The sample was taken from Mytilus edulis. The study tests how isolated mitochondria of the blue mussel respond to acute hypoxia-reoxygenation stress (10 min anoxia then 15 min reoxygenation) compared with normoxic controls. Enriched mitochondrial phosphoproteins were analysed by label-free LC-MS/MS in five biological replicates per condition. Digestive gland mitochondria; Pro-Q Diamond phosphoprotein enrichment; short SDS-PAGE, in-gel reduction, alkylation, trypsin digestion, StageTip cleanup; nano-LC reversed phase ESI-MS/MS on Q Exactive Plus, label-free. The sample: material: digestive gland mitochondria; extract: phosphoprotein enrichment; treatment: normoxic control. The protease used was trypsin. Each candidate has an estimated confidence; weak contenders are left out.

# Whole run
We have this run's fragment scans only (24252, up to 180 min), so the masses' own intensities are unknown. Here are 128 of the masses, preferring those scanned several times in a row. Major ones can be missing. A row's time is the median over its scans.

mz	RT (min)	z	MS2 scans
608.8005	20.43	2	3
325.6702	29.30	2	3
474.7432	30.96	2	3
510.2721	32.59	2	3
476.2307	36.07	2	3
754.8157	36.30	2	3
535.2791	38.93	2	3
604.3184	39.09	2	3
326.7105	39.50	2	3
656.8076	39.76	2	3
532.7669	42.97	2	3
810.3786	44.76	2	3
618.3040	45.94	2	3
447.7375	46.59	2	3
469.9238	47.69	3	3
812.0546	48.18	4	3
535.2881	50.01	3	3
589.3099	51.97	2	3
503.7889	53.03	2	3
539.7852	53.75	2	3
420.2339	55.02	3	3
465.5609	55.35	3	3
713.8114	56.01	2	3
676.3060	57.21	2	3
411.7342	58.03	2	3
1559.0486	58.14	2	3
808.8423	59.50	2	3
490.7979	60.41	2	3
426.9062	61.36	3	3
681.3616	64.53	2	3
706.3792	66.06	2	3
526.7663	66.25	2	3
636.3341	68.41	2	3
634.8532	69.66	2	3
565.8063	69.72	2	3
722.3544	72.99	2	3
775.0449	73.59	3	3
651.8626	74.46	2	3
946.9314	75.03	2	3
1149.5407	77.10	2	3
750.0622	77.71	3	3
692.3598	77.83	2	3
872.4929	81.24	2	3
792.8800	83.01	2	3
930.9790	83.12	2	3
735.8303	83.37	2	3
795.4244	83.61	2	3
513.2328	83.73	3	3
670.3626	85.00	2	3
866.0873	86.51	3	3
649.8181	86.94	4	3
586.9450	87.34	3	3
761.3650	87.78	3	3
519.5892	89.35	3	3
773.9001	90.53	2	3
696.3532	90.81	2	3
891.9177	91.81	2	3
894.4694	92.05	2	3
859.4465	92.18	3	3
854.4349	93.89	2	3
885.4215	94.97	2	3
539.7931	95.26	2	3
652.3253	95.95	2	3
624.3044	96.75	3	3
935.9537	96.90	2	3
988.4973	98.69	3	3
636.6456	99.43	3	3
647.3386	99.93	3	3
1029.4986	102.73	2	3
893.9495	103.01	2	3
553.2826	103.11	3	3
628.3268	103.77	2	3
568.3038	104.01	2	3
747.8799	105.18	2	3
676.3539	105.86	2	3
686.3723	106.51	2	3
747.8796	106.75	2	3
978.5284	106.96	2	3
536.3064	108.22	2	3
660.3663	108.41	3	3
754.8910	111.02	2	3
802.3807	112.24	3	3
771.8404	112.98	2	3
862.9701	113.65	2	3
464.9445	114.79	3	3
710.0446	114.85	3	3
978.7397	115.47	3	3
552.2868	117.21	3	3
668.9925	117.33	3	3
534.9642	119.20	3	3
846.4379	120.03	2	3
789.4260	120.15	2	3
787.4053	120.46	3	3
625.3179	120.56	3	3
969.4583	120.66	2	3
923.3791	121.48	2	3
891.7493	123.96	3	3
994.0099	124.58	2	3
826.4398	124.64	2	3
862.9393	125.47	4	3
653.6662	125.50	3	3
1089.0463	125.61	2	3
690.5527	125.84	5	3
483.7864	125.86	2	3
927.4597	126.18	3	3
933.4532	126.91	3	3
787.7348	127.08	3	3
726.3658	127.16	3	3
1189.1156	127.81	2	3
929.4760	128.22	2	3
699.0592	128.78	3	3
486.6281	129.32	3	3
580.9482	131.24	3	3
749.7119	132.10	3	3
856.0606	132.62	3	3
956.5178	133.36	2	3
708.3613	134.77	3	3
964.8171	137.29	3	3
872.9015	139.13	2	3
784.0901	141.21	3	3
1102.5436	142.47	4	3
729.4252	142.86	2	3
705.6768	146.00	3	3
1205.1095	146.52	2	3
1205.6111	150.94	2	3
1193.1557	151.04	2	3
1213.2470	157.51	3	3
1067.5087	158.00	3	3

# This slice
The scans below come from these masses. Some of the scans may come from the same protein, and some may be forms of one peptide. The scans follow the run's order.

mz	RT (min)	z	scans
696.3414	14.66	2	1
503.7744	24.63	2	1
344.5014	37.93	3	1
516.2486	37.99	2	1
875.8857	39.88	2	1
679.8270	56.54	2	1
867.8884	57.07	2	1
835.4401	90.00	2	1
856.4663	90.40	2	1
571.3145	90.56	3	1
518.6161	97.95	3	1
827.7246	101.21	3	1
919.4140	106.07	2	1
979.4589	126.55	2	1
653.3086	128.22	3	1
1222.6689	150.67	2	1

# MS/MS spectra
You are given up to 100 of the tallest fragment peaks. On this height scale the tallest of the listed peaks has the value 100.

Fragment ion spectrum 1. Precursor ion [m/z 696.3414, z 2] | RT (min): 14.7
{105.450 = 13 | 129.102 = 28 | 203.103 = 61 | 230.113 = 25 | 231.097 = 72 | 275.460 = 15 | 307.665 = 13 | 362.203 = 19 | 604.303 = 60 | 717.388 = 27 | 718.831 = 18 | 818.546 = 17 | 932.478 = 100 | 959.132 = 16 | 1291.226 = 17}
Best hit: TETQSQLNQSQK
Est. probability: 0.90
Fragment matches: {"y1-H2O": 129.102, "a2": 203.103, "int(TQ)": 230.113, "b2": 231.097, "y3": 362.203, "y5": 604.303, "y6": 717.388, "y8": 932.478}

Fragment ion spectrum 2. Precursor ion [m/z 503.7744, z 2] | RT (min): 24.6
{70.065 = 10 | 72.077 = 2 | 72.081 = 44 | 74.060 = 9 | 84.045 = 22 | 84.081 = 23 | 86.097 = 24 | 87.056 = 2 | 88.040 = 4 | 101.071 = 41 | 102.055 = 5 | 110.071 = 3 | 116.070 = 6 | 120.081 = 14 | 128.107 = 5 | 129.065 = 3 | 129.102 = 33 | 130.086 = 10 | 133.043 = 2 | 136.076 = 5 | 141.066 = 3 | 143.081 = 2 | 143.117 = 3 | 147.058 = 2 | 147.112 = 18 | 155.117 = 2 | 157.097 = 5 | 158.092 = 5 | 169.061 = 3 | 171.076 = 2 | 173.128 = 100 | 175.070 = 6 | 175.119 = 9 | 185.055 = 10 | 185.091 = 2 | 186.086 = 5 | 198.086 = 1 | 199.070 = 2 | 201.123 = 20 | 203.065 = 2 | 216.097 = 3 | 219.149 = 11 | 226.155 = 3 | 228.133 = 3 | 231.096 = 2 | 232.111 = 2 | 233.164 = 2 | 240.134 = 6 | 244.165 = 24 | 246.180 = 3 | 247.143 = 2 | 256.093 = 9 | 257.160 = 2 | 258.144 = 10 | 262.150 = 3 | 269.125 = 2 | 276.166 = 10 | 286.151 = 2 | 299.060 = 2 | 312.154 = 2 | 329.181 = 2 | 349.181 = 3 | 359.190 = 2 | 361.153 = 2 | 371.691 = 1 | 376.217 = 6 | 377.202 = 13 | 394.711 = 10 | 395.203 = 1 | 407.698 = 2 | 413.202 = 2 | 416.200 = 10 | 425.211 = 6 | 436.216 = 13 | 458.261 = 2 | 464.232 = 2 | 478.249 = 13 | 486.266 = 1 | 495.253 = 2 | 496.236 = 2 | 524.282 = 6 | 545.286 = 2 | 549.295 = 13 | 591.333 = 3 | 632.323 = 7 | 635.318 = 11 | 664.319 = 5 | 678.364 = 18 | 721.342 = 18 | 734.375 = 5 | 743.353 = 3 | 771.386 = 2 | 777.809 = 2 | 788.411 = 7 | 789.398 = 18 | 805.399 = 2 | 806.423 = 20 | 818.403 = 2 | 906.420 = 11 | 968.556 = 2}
Best hit: TVQSLTTEK
Est. probability: 0.99
Fragment matches: {"immonium V": 72.081, "a1": 74.060, "immonium E-H2O": 84.045, "immonium K-NH3": 84.081, "immonium L/I": 86.097, "immonium Q": 101.071, "immonium E": 102.055, "y1-H2O": 129.102, "y1-NH3": 130.086, "y1": 147.112, "a2": 173.128, "int(QS-H2O)": 198.086, "b2": 201.123, "int(QS)": 216.097, "int(VQ)": 228.133, "int(TE)": 231.096, "y2-H2O": 258.144, "b3-NH3": 312.154, "b3": 329.181, "y3-H2O": 359.190, "y3": 377.202, "y7-H2O^2": 394.711, "y7-NH3^2": 395.203, "y4": 478.249, "y5": 591.333, "y6": 678.364, "y7-H2O": 788.411, "y7-NH3": 789.398, "y7": 806.423}

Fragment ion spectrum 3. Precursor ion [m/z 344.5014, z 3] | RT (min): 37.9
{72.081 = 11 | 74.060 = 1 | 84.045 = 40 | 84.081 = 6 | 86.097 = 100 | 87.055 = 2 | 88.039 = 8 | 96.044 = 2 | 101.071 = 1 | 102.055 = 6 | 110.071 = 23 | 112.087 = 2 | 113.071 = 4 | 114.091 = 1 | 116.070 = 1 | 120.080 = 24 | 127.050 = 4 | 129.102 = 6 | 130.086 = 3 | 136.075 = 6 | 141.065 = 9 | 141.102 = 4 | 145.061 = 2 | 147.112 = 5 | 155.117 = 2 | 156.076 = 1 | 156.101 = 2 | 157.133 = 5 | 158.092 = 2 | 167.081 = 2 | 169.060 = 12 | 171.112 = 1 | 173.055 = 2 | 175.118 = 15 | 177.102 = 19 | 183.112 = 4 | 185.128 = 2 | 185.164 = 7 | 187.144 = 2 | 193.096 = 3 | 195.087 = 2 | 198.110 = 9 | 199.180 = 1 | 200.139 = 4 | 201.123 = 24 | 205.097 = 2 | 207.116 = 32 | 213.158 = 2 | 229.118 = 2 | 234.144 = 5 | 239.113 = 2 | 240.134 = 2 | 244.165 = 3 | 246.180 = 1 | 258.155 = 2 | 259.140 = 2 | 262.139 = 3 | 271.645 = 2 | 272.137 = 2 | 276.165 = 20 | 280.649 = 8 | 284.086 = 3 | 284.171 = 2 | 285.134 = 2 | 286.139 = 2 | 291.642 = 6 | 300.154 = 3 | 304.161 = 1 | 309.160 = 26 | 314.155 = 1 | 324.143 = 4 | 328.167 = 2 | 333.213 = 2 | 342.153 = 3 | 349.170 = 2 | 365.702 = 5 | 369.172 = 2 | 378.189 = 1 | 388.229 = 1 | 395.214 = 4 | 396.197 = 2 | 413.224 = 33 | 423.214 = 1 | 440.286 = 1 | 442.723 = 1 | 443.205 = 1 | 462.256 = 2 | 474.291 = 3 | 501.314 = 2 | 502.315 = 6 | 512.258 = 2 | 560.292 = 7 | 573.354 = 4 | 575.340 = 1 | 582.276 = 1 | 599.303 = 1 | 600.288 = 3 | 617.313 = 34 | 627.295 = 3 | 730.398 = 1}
Best hit: EGDIGFHTR
Est. probability: 0.99
Fragment matches: {"immonium T": 74.060, "immonium E-H2O": 84.045, "immonium L/I": 86.097, "immonium D": 88.039, "a1": 102.055, "immonium H": 110.071, "immonium R-NH3": 112.087, "immonium F": 120.080, "int(GD-CO)": 145.061, "y1-NH3": 158.092, "b2-H2O": 169.060, "int(IG)": 171.112, "int(GD)": 173.055, "y1": 175.118, "int(GF-CO)": 177.102, "y3-H2O^2": 198.110, "int(DI-CO)": 201.123, "int(GF)": 205.097, "y3^2": 207.116, "int(DI)": 229.118, "int(HT)": 239.113, "y2-H2O": 258.155, "y2-NH3": 259.140, "y4-H2O^2": 271.645, "y4-NH3^2": 272.137, "y2": 276.165, "y4^2": 280.649, "b3-H2O": 284.086, "int(FH)": 285.134, "int(GDI)": 286.139, "y5-H2O^2": 300.154, "y5^2": 309.160, "int(GFH)": 342.153, "y6^2": 365.702, "y3-H2O": 395.214, "y3-NH3": 396.197, "y3": 413.224, "y7^2": 423.214, "y8-H2O^2": 442.723, "int(GFHT)": 443.205, "y4": 560.292, "y5-H2O": 599.303, "y5-NH3": 600.288, "y5": 617.313, "y6": 730.398}

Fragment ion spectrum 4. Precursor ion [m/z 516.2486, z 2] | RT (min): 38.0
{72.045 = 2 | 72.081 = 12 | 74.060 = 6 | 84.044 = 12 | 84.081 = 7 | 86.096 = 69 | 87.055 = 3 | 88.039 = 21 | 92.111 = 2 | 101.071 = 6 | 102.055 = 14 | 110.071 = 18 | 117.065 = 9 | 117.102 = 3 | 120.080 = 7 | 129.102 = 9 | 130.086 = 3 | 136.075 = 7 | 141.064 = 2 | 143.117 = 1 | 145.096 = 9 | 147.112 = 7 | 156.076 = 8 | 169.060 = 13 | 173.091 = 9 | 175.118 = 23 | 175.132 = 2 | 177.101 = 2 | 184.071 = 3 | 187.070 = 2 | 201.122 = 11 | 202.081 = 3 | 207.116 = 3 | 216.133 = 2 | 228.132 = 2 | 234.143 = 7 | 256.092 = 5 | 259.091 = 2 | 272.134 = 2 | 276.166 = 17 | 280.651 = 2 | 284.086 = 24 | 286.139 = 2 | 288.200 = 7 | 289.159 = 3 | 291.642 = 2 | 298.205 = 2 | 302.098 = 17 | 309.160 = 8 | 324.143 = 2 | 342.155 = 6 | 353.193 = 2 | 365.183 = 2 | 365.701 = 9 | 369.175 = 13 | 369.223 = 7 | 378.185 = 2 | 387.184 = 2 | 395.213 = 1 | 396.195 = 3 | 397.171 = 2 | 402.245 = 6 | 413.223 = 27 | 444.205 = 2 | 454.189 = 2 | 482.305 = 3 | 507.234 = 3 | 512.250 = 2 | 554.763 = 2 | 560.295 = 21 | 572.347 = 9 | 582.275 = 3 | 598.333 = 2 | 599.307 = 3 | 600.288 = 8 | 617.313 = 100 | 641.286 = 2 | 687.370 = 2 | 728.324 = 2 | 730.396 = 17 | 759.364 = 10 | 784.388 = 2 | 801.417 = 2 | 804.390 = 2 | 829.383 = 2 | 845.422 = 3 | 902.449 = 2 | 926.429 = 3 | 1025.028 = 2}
The same neutral mass as scan 3, in a different charge state and at about the same time. Recurring here: that scan's y2, y3, y4, y4^2, y5, y5^2, y6 and y6^2.
Best hit: EGDIGFHTR
Est. probability: 0.99
Fragment matches: {"immonium T": 74.060, "immonium E-H2O": 84.044, "immonium L/I": 86.096, "immonium D": 88.039, "a1": 102.055, "immonium H": 110.071, "immonium F": 120.080, "b2-H2O": 169.060, "y1": 175.118, "b2": 187.070, "y4-NH3^2": 272.134, "y2": 276.166, "y4^2": 280.651, "b3-H2O": 284.086, "int(GDI)": 286.139, "b3": 302.098, "y5^2": 309.160, "int(GFH)": 342.155, "y6^2": 365.701, "y3-H2O": 395.213, "y3-NH3": 396.195, "b4-H2O": 397.171, "y3": 413.223, "b5-H2O": 454.189, "y4": 560.295, "y5-H2O": 599.307, "y5-NH3": 600.288, "y5": 617.313, "y6": 730.396, "y7": 845.422, "y8": 902.449}

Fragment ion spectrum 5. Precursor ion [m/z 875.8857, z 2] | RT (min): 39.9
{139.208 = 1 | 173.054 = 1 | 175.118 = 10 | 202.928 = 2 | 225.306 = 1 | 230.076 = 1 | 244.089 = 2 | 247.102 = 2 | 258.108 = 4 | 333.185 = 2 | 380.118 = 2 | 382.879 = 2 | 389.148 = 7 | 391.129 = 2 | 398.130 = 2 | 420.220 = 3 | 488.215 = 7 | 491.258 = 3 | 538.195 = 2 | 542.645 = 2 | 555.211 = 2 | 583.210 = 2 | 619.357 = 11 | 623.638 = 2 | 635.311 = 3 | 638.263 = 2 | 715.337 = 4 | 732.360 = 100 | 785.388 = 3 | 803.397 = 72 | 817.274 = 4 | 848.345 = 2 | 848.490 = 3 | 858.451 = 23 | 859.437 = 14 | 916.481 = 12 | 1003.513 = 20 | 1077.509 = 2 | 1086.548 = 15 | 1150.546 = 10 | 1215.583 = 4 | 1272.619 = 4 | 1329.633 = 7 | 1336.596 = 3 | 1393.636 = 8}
Best hit: DGGQGGEM[Oxidation]SIAPGSASSAR
Est. probability: 0.99
Fragment matches: {"b2": 173.054, "y1": 175.118, "b3": 230.076, "y3": 333.185, "int(GGEM[Oxidation])": 391.129, "b5-NH3": 398.130, "y4": 420.220, "y5": 491.258, "b7-H2O": 583.210, "y7": 635.311, "y8-NH3": 715.337, "y8": 732.360, "y9-H2O": 785.388, "y9": 803.397, "b9-H2O": 817.274, "y10": 916.481, "y11": 1003.513, "y12-CH4SO": 1086.548, "y12": 1150.546, "y14-CH4SO": 1272.619, "y15-CH4SO": 1329.633, "y14": 1336.596, "y15": 1393.636}

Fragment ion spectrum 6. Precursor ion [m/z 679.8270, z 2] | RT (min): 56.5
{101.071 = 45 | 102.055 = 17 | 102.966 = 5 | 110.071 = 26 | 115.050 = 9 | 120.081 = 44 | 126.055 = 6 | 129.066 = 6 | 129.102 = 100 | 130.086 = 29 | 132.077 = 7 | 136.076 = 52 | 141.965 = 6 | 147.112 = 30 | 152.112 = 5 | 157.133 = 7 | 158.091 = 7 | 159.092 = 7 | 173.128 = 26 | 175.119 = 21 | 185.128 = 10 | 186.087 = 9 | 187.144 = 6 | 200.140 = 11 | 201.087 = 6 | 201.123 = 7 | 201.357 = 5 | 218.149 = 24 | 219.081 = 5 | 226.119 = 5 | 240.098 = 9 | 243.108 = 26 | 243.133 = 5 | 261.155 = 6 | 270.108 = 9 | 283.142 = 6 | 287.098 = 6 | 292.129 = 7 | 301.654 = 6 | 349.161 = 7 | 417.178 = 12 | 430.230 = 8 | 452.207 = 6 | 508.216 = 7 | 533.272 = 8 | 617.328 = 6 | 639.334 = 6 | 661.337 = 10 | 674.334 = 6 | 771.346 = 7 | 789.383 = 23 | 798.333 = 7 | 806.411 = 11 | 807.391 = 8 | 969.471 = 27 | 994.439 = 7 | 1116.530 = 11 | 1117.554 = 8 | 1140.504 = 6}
Best hit: GGQFYQQQGFAK
Est. probability: 0.99
Fragment matches: {"immonium Q": 101.071, "b2": 115.050, "immonium F": 120.081, "y1-H2O": 129.102, "y1-NH3": 130.086, "immonium Y": 136.076, "y1": 147.112, "y2-H2O": 200.140, "y2-NH3": 201.123, "y2": 218.149, "b3": 243.108, "y5-NH3": 533.272, "y6-NH3": 661.337, "y7-NH3": 789.383, "y7": 806.411, "y8": 969.471, "b9": 994.439, "y9": 1116.530}

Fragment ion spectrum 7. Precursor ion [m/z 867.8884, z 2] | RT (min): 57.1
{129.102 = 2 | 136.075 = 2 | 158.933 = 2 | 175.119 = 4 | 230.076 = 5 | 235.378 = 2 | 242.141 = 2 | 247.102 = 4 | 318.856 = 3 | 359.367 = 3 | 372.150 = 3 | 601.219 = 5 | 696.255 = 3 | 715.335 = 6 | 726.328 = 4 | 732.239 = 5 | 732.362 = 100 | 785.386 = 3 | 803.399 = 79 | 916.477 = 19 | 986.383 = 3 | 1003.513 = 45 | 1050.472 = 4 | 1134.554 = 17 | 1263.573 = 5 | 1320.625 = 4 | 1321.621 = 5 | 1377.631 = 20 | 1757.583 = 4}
Relative to scan 5, this peptide measures about 15.99 Da lighter. Shared peaks include that scan's b3, y1, y8, y9, y10 and y11. Moved by the same mass: scan 5's y12 to 1134.554, y14 to 1320.625, y15 to 1377.631.
Best hit: DGGQGGEMSIAPGSASSAR
Est. probability: 0.99
Fragment matches: {"y1": 175.119, "b3": 230.076, "int(QGGE)": 372.150, "b7": 601.219, "y8-NH3": 715.335, "y8": 732.362, "y9-H2O": 785.386, "y9": 803.399, "y10": 916.477, "b11-NH3": 986.383, "y11": 1003.513, "y12": 1134.554, "y14": 1320.625, "y14 iso1": 1321.621, "y15": 1377.631}

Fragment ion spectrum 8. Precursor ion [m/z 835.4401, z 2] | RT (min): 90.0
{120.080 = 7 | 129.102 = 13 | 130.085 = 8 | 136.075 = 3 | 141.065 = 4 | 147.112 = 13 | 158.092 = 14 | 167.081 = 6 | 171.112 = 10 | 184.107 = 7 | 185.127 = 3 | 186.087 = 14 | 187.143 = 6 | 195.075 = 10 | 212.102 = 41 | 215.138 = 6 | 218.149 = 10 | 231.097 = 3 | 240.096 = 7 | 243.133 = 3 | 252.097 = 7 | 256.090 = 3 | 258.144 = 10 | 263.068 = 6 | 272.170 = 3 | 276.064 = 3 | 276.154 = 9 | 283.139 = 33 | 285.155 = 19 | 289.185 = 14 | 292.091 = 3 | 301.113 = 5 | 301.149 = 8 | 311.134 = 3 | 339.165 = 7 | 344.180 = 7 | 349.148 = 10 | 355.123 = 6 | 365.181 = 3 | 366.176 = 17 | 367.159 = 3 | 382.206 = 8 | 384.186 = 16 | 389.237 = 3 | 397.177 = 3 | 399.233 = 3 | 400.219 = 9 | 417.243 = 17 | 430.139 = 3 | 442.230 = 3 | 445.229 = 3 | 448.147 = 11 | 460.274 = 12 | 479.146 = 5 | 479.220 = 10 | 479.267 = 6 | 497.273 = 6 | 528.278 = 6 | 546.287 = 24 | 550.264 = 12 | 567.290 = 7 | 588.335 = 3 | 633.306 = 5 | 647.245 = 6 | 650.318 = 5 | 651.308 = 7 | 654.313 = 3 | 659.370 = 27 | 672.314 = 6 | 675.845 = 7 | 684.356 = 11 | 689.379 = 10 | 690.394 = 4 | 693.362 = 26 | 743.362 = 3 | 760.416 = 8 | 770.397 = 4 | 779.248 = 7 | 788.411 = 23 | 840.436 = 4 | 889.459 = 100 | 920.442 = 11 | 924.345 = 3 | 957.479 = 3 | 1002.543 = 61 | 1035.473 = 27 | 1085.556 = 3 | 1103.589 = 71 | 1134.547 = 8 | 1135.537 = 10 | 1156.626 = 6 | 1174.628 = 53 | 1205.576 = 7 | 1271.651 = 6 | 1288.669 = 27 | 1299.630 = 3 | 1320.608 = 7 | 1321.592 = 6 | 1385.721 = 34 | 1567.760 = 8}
Best hit: LGNPNATITEIEQAAK
Est. probability: 0.99
Fragment matches: {"y1-H2O": 129.102, "y1-NH3": 130.085, "y1": 147.112, "b2": 171.112, "int(NP-CO)": 184.107, "int(TI-CO)": 187.143, "int(NP)": 212.102, "int(TI)": 215.138, "y2": 218.149, "int(TE)": 231.097, "int(EI)": 243.133, "int(PNA)": 283.139, "b3": 285.155, "y3": 289.185, "int(ITE)": 344.180, "b4-NH3": 365.181, "b4": 382.206, "int(PNAT)": 384.186, "y4-H2O": 399.233, "y4-NH3": 400.219, "y4": 417.243, "int(IEQA)": 442.230, "y8^2": 445.229, "b5-NH3": 479.220, "int(PNATI)": 497.273, "y5-H2O": 528.278, "y5": 546.287, "b6-NH3": 550.264, "b6": 567.290, "b7-H2O": 650.318, "b7-NH3": 651.308, "y6": 659.370, "y13-H2O^2": 684.356, "y13^2": 693.362, "y7-H2O": 770.397, "y7": 788.411, "y8": 889.459, "y9": 1002.543, "y10": 1103.589, "y11-H2O": 1156.626, "y11": 1174.628, "y12-NH3": 1271.651, "y12": 1288.669, "y13": 1385.721}
Apparently also in the isolation window: NADM[Oxidation]SEDM[Oxidation]QQDAVDC[Carbamidomethyl]ATQALEK [z=3] - b2 186.087, y2 276.154, b3 301.113, y3 389.237, b4 448.147, y4 460.274, y5 588.335, y6 689.379, y7 760.416, b7 779.248, y8 920.442, y9 1035.473, y10 1134.547, y11 1205.576, y12 1320.608

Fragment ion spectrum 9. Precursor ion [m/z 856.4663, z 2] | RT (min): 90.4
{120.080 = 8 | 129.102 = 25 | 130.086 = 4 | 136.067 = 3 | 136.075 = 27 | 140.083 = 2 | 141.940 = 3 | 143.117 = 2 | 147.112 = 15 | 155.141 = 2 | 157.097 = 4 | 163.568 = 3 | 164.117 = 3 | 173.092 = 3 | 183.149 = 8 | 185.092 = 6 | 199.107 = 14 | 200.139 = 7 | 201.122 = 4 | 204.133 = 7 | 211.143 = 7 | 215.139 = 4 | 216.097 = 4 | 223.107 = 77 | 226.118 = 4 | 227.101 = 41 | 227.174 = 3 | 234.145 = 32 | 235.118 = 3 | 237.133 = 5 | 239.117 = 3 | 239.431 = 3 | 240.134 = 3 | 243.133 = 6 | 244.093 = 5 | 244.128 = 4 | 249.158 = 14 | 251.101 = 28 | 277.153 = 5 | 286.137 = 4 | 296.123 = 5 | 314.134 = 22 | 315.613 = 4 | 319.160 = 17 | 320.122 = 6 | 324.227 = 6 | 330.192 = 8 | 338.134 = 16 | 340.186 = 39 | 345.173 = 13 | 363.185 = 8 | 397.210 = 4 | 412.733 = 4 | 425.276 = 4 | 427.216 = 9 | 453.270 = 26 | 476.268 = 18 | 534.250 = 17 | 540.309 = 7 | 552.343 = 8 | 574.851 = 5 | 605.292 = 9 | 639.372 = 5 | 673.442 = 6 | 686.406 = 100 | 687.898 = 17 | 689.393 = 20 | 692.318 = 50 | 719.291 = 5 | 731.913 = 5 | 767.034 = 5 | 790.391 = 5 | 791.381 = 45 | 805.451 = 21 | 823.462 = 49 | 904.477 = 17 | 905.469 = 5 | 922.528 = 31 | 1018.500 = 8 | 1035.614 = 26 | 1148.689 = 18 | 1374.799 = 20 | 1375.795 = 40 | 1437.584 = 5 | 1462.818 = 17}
Best hit: SYSPELIVHPILESK
Est. probability: 0.99
Fragment matches: {"y1-H2O": 129.102, "y1-NH3": 130.086, "immonium Y": 136.075, "y1": 147.112, "int(SP-CO)": 157.097, "int(PI-CO)": 183.149, "int(SP)": 185.092, "int(PE-CO)": 199.107, "int(PI)": 211.143, "int(EL-CO)": 215.139, "a2": 223.107, "int(PE)": 227.101, "int(LI)": 227.174, "y2": 234.145, "int(HP)": 235.118, "int(VH)": 237.133, "int(EL)": 243.133, "b2": 251.101, "int(SPE-H2O)": 296.123, "int(SPE)": 314.134, "b3-H2O": 320.122, "int(PIL)": 324.227, "b3": 338.134, "int(PEL)": 340.186, "y3-H2O": 345.173, "y3": 363.185, "int(SPEL)": 427.216, "int(PELI)": 453.270, "y4": 476.268, "y10^2": 574.851, "y11^2": 639.372, "y6": 686.406, "y12^2": 687.898, "int(PELIVH)": 689.393, "b7": 790.391, "y7-H2O": 805.451, "y7": 823.462, "y8": 922.528, "y9": 1035.614, "y10": 1148.689, "y12": 1374.799}

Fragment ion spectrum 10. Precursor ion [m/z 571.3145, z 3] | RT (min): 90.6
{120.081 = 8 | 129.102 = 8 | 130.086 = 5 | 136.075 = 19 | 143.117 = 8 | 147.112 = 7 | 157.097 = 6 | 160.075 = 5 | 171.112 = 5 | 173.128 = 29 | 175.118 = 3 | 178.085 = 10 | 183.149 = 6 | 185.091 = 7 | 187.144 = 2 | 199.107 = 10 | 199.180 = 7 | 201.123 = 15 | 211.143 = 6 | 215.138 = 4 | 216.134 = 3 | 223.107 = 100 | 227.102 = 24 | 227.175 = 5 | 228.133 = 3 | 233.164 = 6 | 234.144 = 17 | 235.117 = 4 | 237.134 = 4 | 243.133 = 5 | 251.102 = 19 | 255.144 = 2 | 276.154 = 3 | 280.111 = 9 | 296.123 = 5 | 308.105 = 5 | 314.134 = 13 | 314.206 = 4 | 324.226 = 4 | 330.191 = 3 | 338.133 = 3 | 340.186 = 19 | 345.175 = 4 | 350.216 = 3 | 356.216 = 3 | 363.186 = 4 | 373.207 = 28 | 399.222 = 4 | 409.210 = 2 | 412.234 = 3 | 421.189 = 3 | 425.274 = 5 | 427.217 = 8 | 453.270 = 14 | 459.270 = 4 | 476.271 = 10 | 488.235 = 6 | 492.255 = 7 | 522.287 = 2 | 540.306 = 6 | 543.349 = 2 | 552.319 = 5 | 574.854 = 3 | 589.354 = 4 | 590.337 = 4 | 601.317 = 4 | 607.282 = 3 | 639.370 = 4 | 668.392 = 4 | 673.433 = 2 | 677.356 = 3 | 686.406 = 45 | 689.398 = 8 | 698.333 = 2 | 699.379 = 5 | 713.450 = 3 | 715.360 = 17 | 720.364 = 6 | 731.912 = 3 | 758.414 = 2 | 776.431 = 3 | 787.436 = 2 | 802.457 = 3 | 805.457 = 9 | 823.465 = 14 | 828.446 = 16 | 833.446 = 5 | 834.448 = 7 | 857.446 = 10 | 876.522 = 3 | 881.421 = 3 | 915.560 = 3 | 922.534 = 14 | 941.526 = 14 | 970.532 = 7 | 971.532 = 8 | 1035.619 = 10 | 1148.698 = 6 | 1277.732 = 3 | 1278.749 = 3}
The same neutral mass as scan 9, at another charge and at about the same time. Shared peaks include that scan's y4, y6, y7, y8, y9, y10, y10^2 and y11^2.
Best hit: SYSPELIVHPILESK
Est. probability: 0.99
Fragment matches: {"y1-H2O": 129.102, "y1-NH3": 130.086, "immonium Y": 136.075, "y1": 147.112, "y2-H2O": 216.134, "a2": 223.107, "y2": 234.144, "b2": 251.102, "int(SPE-H2O)": 296.123, "int(SPE)": 314.134, "int(PIL)": 324.226, "b3": 338.133, "int(PEL)": 340.186, "y3-H2O": 345.175, "int(IVH)": 350.216, "int(ELI)": 356.216, "y3": 363.186, "y7^2": 412.234, "int(SPEL)": 427.217, "int(PELI)": 453.270, "y4": 476.271, "y10^2": 574.854, "y5": 589.354, "y11^2": 639.370, "y6-H2O": 668.392, "y6": 686.406, "int(PELIVH)": 689.398, "y7-H2O": 805.457, "y7": 823.465, "y8": 922.534, "y9": 1035.619, "y10": 1148.698, "y11": 1277.732}

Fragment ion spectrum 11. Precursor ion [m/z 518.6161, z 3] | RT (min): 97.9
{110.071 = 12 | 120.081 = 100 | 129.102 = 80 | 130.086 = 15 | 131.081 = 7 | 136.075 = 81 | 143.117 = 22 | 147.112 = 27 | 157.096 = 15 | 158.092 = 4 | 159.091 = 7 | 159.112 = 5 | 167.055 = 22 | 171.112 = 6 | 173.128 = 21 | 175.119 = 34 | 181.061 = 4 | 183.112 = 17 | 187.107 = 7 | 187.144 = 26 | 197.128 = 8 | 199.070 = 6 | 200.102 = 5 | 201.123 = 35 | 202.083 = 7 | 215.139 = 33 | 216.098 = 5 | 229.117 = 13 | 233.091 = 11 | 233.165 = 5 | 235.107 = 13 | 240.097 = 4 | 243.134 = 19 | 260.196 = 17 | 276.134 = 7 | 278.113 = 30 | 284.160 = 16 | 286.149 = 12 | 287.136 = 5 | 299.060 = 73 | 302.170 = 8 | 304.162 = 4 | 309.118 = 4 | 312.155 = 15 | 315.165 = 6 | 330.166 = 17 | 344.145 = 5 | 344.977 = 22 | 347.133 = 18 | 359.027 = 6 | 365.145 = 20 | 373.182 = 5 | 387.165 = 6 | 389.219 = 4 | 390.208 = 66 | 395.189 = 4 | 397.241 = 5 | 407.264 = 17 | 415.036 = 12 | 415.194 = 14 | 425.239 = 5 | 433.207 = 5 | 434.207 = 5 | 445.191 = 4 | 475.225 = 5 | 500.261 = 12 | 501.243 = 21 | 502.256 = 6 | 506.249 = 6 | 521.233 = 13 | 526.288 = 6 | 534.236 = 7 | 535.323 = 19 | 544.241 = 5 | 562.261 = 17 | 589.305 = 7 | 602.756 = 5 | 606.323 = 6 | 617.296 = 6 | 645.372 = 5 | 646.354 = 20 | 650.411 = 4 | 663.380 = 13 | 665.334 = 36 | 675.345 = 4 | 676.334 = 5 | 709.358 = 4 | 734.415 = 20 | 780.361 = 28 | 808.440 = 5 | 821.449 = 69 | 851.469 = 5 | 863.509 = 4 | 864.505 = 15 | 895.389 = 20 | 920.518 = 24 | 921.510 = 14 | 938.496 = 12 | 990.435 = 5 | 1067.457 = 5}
Best hit: GVYNSLVSAQQFIK
Est. probability: 0.99
Fragment matches: {"immonium F": 120.081, "a2": 129.102, "y1-NH3": 130.086, "immonium Y": 136.075, "y1": 147.112, "b2": 157.096, "y2": 260.196, "int(SAQ)": 287.136, "int(NSL)": 315.165, "int(YNS-H2O)": 347.133, "int(YNS)": 365.145, "int(QFI)": 389.219, "y3": 407.264, "int(SAQQ)": 415.194, "int(AQQF)": 475.225, "b5": 521.233, "y4": 535.323, "b6-NH3": 617.296, "y5-NH3": 646.354, "y5": 663.380, "y6": 734.415, "y7": 821.449, "y8": 920.518}

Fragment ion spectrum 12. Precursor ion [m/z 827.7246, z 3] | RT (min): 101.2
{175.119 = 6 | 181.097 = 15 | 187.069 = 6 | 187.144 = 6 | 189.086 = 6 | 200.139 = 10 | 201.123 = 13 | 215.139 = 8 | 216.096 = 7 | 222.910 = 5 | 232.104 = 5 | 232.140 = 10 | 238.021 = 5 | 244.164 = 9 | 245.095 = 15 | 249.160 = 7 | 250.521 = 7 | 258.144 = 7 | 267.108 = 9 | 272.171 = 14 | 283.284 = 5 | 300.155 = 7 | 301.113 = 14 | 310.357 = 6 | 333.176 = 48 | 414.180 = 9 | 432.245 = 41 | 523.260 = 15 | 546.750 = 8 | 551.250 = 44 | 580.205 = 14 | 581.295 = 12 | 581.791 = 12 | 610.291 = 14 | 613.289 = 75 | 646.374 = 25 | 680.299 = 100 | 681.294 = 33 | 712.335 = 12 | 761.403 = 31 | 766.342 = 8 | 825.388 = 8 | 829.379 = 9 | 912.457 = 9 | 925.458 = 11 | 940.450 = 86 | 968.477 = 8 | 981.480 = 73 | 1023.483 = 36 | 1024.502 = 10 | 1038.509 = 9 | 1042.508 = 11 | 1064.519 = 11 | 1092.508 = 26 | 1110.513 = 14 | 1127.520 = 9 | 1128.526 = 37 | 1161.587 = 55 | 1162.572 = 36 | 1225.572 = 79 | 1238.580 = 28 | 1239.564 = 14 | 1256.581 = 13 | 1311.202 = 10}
Best hit: DANIHEFITSQPM[Oxidation]GYDTIVGEK
Est. probability: 0.98
Fragment matches: {"b2": 187.069, "int(IT-CO)": 187.144, "int(TS)": 189.086, "int(IT)": 215.139, "int(SQ)": 216.096, "int(PM[Oxidation])": 245.095, "y2-H2O": 258.144, "int(HE)": 267.108, "b3": 301.113, "y3": 333.176, "b7^2": 414.180, "y4": 432.245, "a5": 523.260, "b5": 551.250, "int(PM[Oxidation]GYD)": 580.205, "y11-CH4SO^2": 581.295, "y11-CH4SO^2 iso1": 581.791, "y11^2": 613.289, "y6": 646.374, "b6": 680.299, "y7": 761.403, "a8": 912.457, "b8": 940.450, "y9": 981.480, "b9-H2O": 1023.483, "y10-CH4SO": 1064.519, "b10-H2O": 1110.513, "b10": 1128.526, "y11": 1225.572, "b11-H2O": 1238.580, "b11-NH3": 1239.564, "b11": 1256.581}

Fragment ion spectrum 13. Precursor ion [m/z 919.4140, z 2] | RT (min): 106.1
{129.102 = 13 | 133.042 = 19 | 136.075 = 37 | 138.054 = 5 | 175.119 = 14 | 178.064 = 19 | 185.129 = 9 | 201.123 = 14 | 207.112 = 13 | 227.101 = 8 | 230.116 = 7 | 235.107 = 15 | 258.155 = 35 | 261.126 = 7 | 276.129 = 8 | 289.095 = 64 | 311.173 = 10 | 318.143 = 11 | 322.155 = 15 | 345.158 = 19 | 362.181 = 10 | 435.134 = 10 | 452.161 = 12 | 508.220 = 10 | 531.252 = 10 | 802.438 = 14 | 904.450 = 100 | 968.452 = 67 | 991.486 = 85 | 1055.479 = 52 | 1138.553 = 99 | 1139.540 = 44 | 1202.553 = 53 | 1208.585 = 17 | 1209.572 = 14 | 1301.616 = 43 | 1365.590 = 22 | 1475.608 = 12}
Best hit: ALC[Carbamidomethyl]QYFSPYLSADM[Oxidation]R
Est. probability: 0.99
Fragment matches: {"immonium C(cam)": 133.042, "immonium Y": 136.075, "y1": 175.119, "b2": 185.129, "y2-CH4SO": 258.155, "y2": 322.155, "b3": 345.158, "int(C[Carbamidomethyl]QY)": 452.161, "y4": 508.220, "y5-CH4SO": 531.252, "y8-CH4SO": 904.450, "y8": 968.452, "y9-CH4SO": 991.486, "y9": 1055.479, "y10-CH4SO": 1138.553, "y10": 1202.553, "y11-CH4SO": 1301.616}

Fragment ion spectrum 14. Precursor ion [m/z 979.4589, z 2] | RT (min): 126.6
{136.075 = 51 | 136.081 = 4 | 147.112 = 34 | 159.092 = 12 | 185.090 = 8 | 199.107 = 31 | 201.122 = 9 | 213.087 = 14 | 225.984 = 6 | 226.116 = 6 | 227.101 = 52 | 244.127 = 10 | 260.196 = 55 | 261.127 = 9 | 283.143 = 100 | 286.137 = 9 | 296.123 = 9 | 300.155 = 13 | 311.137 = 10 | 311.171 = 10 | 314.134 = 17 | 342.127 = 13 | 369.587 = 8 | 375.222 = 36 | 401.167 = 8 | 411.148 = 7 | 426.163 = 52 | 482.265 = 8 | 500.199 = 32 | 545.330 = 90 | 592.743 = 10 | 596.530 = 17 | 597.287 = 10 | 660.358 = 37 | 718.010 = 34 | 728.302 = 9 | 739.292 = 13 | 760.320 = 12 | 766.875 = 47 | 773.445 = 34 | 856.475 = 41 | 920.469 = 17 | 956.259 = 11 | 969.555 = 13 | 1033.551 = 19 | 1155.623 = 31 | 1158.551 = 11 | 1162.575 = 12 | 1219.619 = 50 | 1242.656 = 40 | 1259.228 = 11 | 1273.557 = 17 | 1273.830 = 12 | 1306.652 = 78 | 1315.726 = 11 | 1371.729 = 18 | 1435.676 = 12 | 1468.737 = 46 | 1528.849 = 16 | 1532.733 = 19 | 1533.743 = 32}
Best hit: FYDPESGEIM[Oxidation]IDGIDIK
Est. probability: 0.99
Fragment matches: {"immonium Y": 136.075, "y1": 147.112, "int(DP-CO)": 185.090, "int(PE-CO)": 199.107, "int(DP)": 213.087, "int(PE)": 227.101, "y2": 260.196, "int(IM[Oxidation])": 261.127, "a2": 283.143, "int(IDG)": 286.137, "int(PES-H2O)": 296.123, "int(GEI)": 300.155, "b2": 311.137, "int(PES)": 314.134, "int(DPE)": 342.127, "y3": 375.222, "int(DGID)": 401.167, "b3": 426.163, "int(PESGE)": 500.199, "y5": 545.330, "y6": 660.358, "b6": 739.292, "y14^2": 766.875, "y7": 773.445, "y8-CH4SO": 856.475, "y8": 920.469, "y9-CH4SO": 969.555, "y9": 1033.551, "y11-CH4SO": 1155.623, "y11": 1219.619, "y12-CH4SO": 1242.656, "y12": 1306.652, "y13": 1435.676, "y14-CH4SO": 1468.737, "y14": 1532.733, "y14 iso1": 1533.743}

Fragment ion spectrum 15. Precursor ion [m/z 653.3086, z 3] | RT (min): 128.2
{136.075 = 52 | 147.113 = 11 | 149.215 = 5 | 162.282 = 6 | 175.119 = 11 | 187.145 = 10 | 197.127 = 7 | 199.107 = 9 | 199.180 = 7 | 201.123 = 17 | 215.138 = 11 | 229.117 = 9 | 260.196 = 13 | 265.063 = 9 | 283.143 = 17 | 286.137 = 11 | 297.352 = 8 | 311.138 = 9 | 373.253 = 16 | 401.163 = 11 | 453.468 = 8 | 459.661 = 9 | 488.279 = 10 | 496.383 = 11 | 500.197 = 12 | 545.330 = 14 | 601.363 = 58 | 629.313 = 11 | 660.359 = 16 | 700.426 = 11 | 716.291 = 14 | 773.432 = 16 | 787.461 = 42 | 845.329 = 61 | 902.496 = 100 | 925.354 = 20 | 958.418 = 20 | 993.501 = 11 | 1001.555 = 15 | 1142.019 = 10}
The same neutral mass as scan 14, in a different charge state, but 2 min later. Recurring here: scan 14's b2, y1, y2, y5, y6 and y7.
Best hit: FYDPESGEIM[Oxidation]IDGIDIK
Est. probability: 0.90
Fragment matches: {"immonium Y": 136.075, "y1": 147.113, "y2": 260.196, "a2": 283.143, "int(IDG)": 286.137, "b2": 311.138, "int(DGID)": 401.163, "int(PESGE)": 500.197, "y5": 545.330, "y6": 660.359, "y7": 773.432, "b8": 925.354}

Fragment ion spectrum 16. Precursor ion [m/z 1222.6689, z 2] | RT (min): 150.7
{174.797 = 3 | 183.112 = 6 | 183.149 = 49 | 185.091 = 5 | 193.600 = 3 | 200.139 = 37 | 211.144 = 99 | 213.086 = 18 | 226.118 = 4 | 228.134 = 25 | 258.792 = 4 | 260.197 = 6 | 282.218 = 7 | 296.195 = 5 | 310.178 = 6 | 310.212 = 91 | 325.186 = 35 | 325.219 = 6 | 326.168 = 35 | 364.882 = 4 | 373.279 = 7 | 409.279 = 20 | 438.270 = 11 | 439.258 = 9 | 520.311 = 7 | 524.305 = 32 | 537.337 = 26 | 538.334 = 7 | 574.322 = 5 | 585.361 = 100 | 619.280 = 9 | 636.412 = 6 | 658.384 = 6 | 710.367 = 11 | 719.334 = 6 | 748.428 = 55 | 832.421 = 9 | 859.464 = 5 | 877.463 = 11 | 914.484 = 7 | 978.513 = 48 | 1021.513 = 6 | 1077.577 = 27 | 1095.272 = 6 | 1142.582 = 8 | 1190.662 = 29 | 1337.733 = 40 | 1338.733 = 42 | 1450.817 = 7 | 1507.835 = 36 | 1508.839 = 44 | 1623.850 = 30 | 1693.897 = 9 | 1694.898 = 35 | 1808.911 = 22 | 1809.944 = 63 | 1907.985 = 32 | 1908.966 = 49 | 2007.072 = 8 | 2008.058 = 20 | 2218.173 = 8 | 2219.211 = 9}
Best hit: NLPLVVDADGLFLVTEYPDLIK
Est. probability: 0.99
Fragment matches: {"int(LP-CO)": 183.149, "int(PD-CO)": 185.091, "a2": 200.139, "int(LP)": 211.144, "int(PD)": 213.086, "b2": 228.134, "y2": 260.197, "int(PLV)": 310.212, "b3": 325.186, "int(PDL)": 326.168, "y3": 373.279, "int(PLVV)": 409.279, "b4": 438.270, "b5-NH3": 520.311, "int(PLVVD)": 524.305, "b5": 537.337, "y5": 585.361, "b6": 636.412, "y6": 748.428, "y7": 877.463, "y8": 978.513, "y9": 1077.577, "y10": 1190.662, "y11": 1337.733, "y11 iso1": 1338.733, "y12": 1450.817, "y13": 1507.835, "y13 iso1": 1508.839, "y15": 1693.897, "y16": 1808.911, "y17": 1907.985, "y18": 2007.072}

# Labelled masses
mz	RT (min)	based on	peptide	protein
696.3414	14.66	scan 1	TETQSQLNQSQK	GOLGA2 (A0A8S3RVI3)
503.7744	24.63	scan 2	TVQSLTTEK	ABCB1 (A0A8S3SN35)
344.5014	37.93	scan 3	EGDIGFHTR	COIII
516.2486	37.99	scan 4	EGDIGFHTR	COIII
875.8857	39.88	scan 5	DGGQGGEM[Oxidation]SIAPGSASSAR	GPS1 (A0A8S3TL95)
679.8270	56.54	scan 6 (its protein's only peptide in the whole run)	GGQFYQQQGFAK	DNAJC30 (A0A8S3PQD1) (rests on one peptide)
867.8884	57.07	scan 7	DGGQGGEMSIAPGSASSAR	GPS1 (A0A8S3TL95)
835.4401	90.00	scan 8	LGNPNATITEIEQAAK	ABCB1 (A0A8S3SN35)
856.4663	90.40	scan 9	SYSPELIVHPILESK	ATP-dependent (S)-NAD(P)H-hydrate dehydratase (A0A8S3RT37)
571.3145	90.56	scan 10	SYSPELIVHPILESK	ATP-dependent (S)-NAD(P)H-hydrate dehydratase (A0A8S3RT37)
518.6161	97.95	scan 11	GVYNSLVSAQQFIK	ABCB1 (A0A8S3SN35)
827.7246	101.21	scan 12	DANIHEFITSQPM[Oxidation]GYDTIVGEK	ABCB1 (A0A8S3SN35)
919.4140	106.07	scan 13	ALC[Carbamidomethyl]QYFSPYLSADM[Oxidation]R	GPS1 (A0A8S3TL95)
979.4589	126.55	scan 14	FYDPESGEIM[Oxidation]IDGIDIK	ABCB1 (A0A8S3SN35)
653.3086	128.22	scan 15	FYDPESGEIM[Oxidation]IDGIDIK	ABCB1 (A0A8S3SN35)
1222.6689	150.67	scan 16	NLPLVVDADGLFLVTEYPDLIK	ATP-dependent (S)-NAD(P)H-hydrate dehydratase (A0A8S3RT37)

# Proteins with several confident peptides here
- Scans 2, 8, 11, 12, 14 and 15: 5 peptides of ABCB1 (MEDL_34698, A0A8S3SN35). These scans cover residues 305-320, 731-739, 911-927, 975-996 and 1089-1102 of its 1102 residues.
- Scans 5, 7 and 13: 2 peptides of GPS1 (MEDL_44002, A0A8S3TL95). These scans cover residues 378-392 and 477-495 of its 496 residues.
- Scans 9, 10 and 16: 2 peptides of ATP-dependent (S)-NAD(P)H-hydrate dehydratase (MEDL_22262, A0A8S3RT37). These scans cover residues 104-118 and 162-183 of its 338 residues.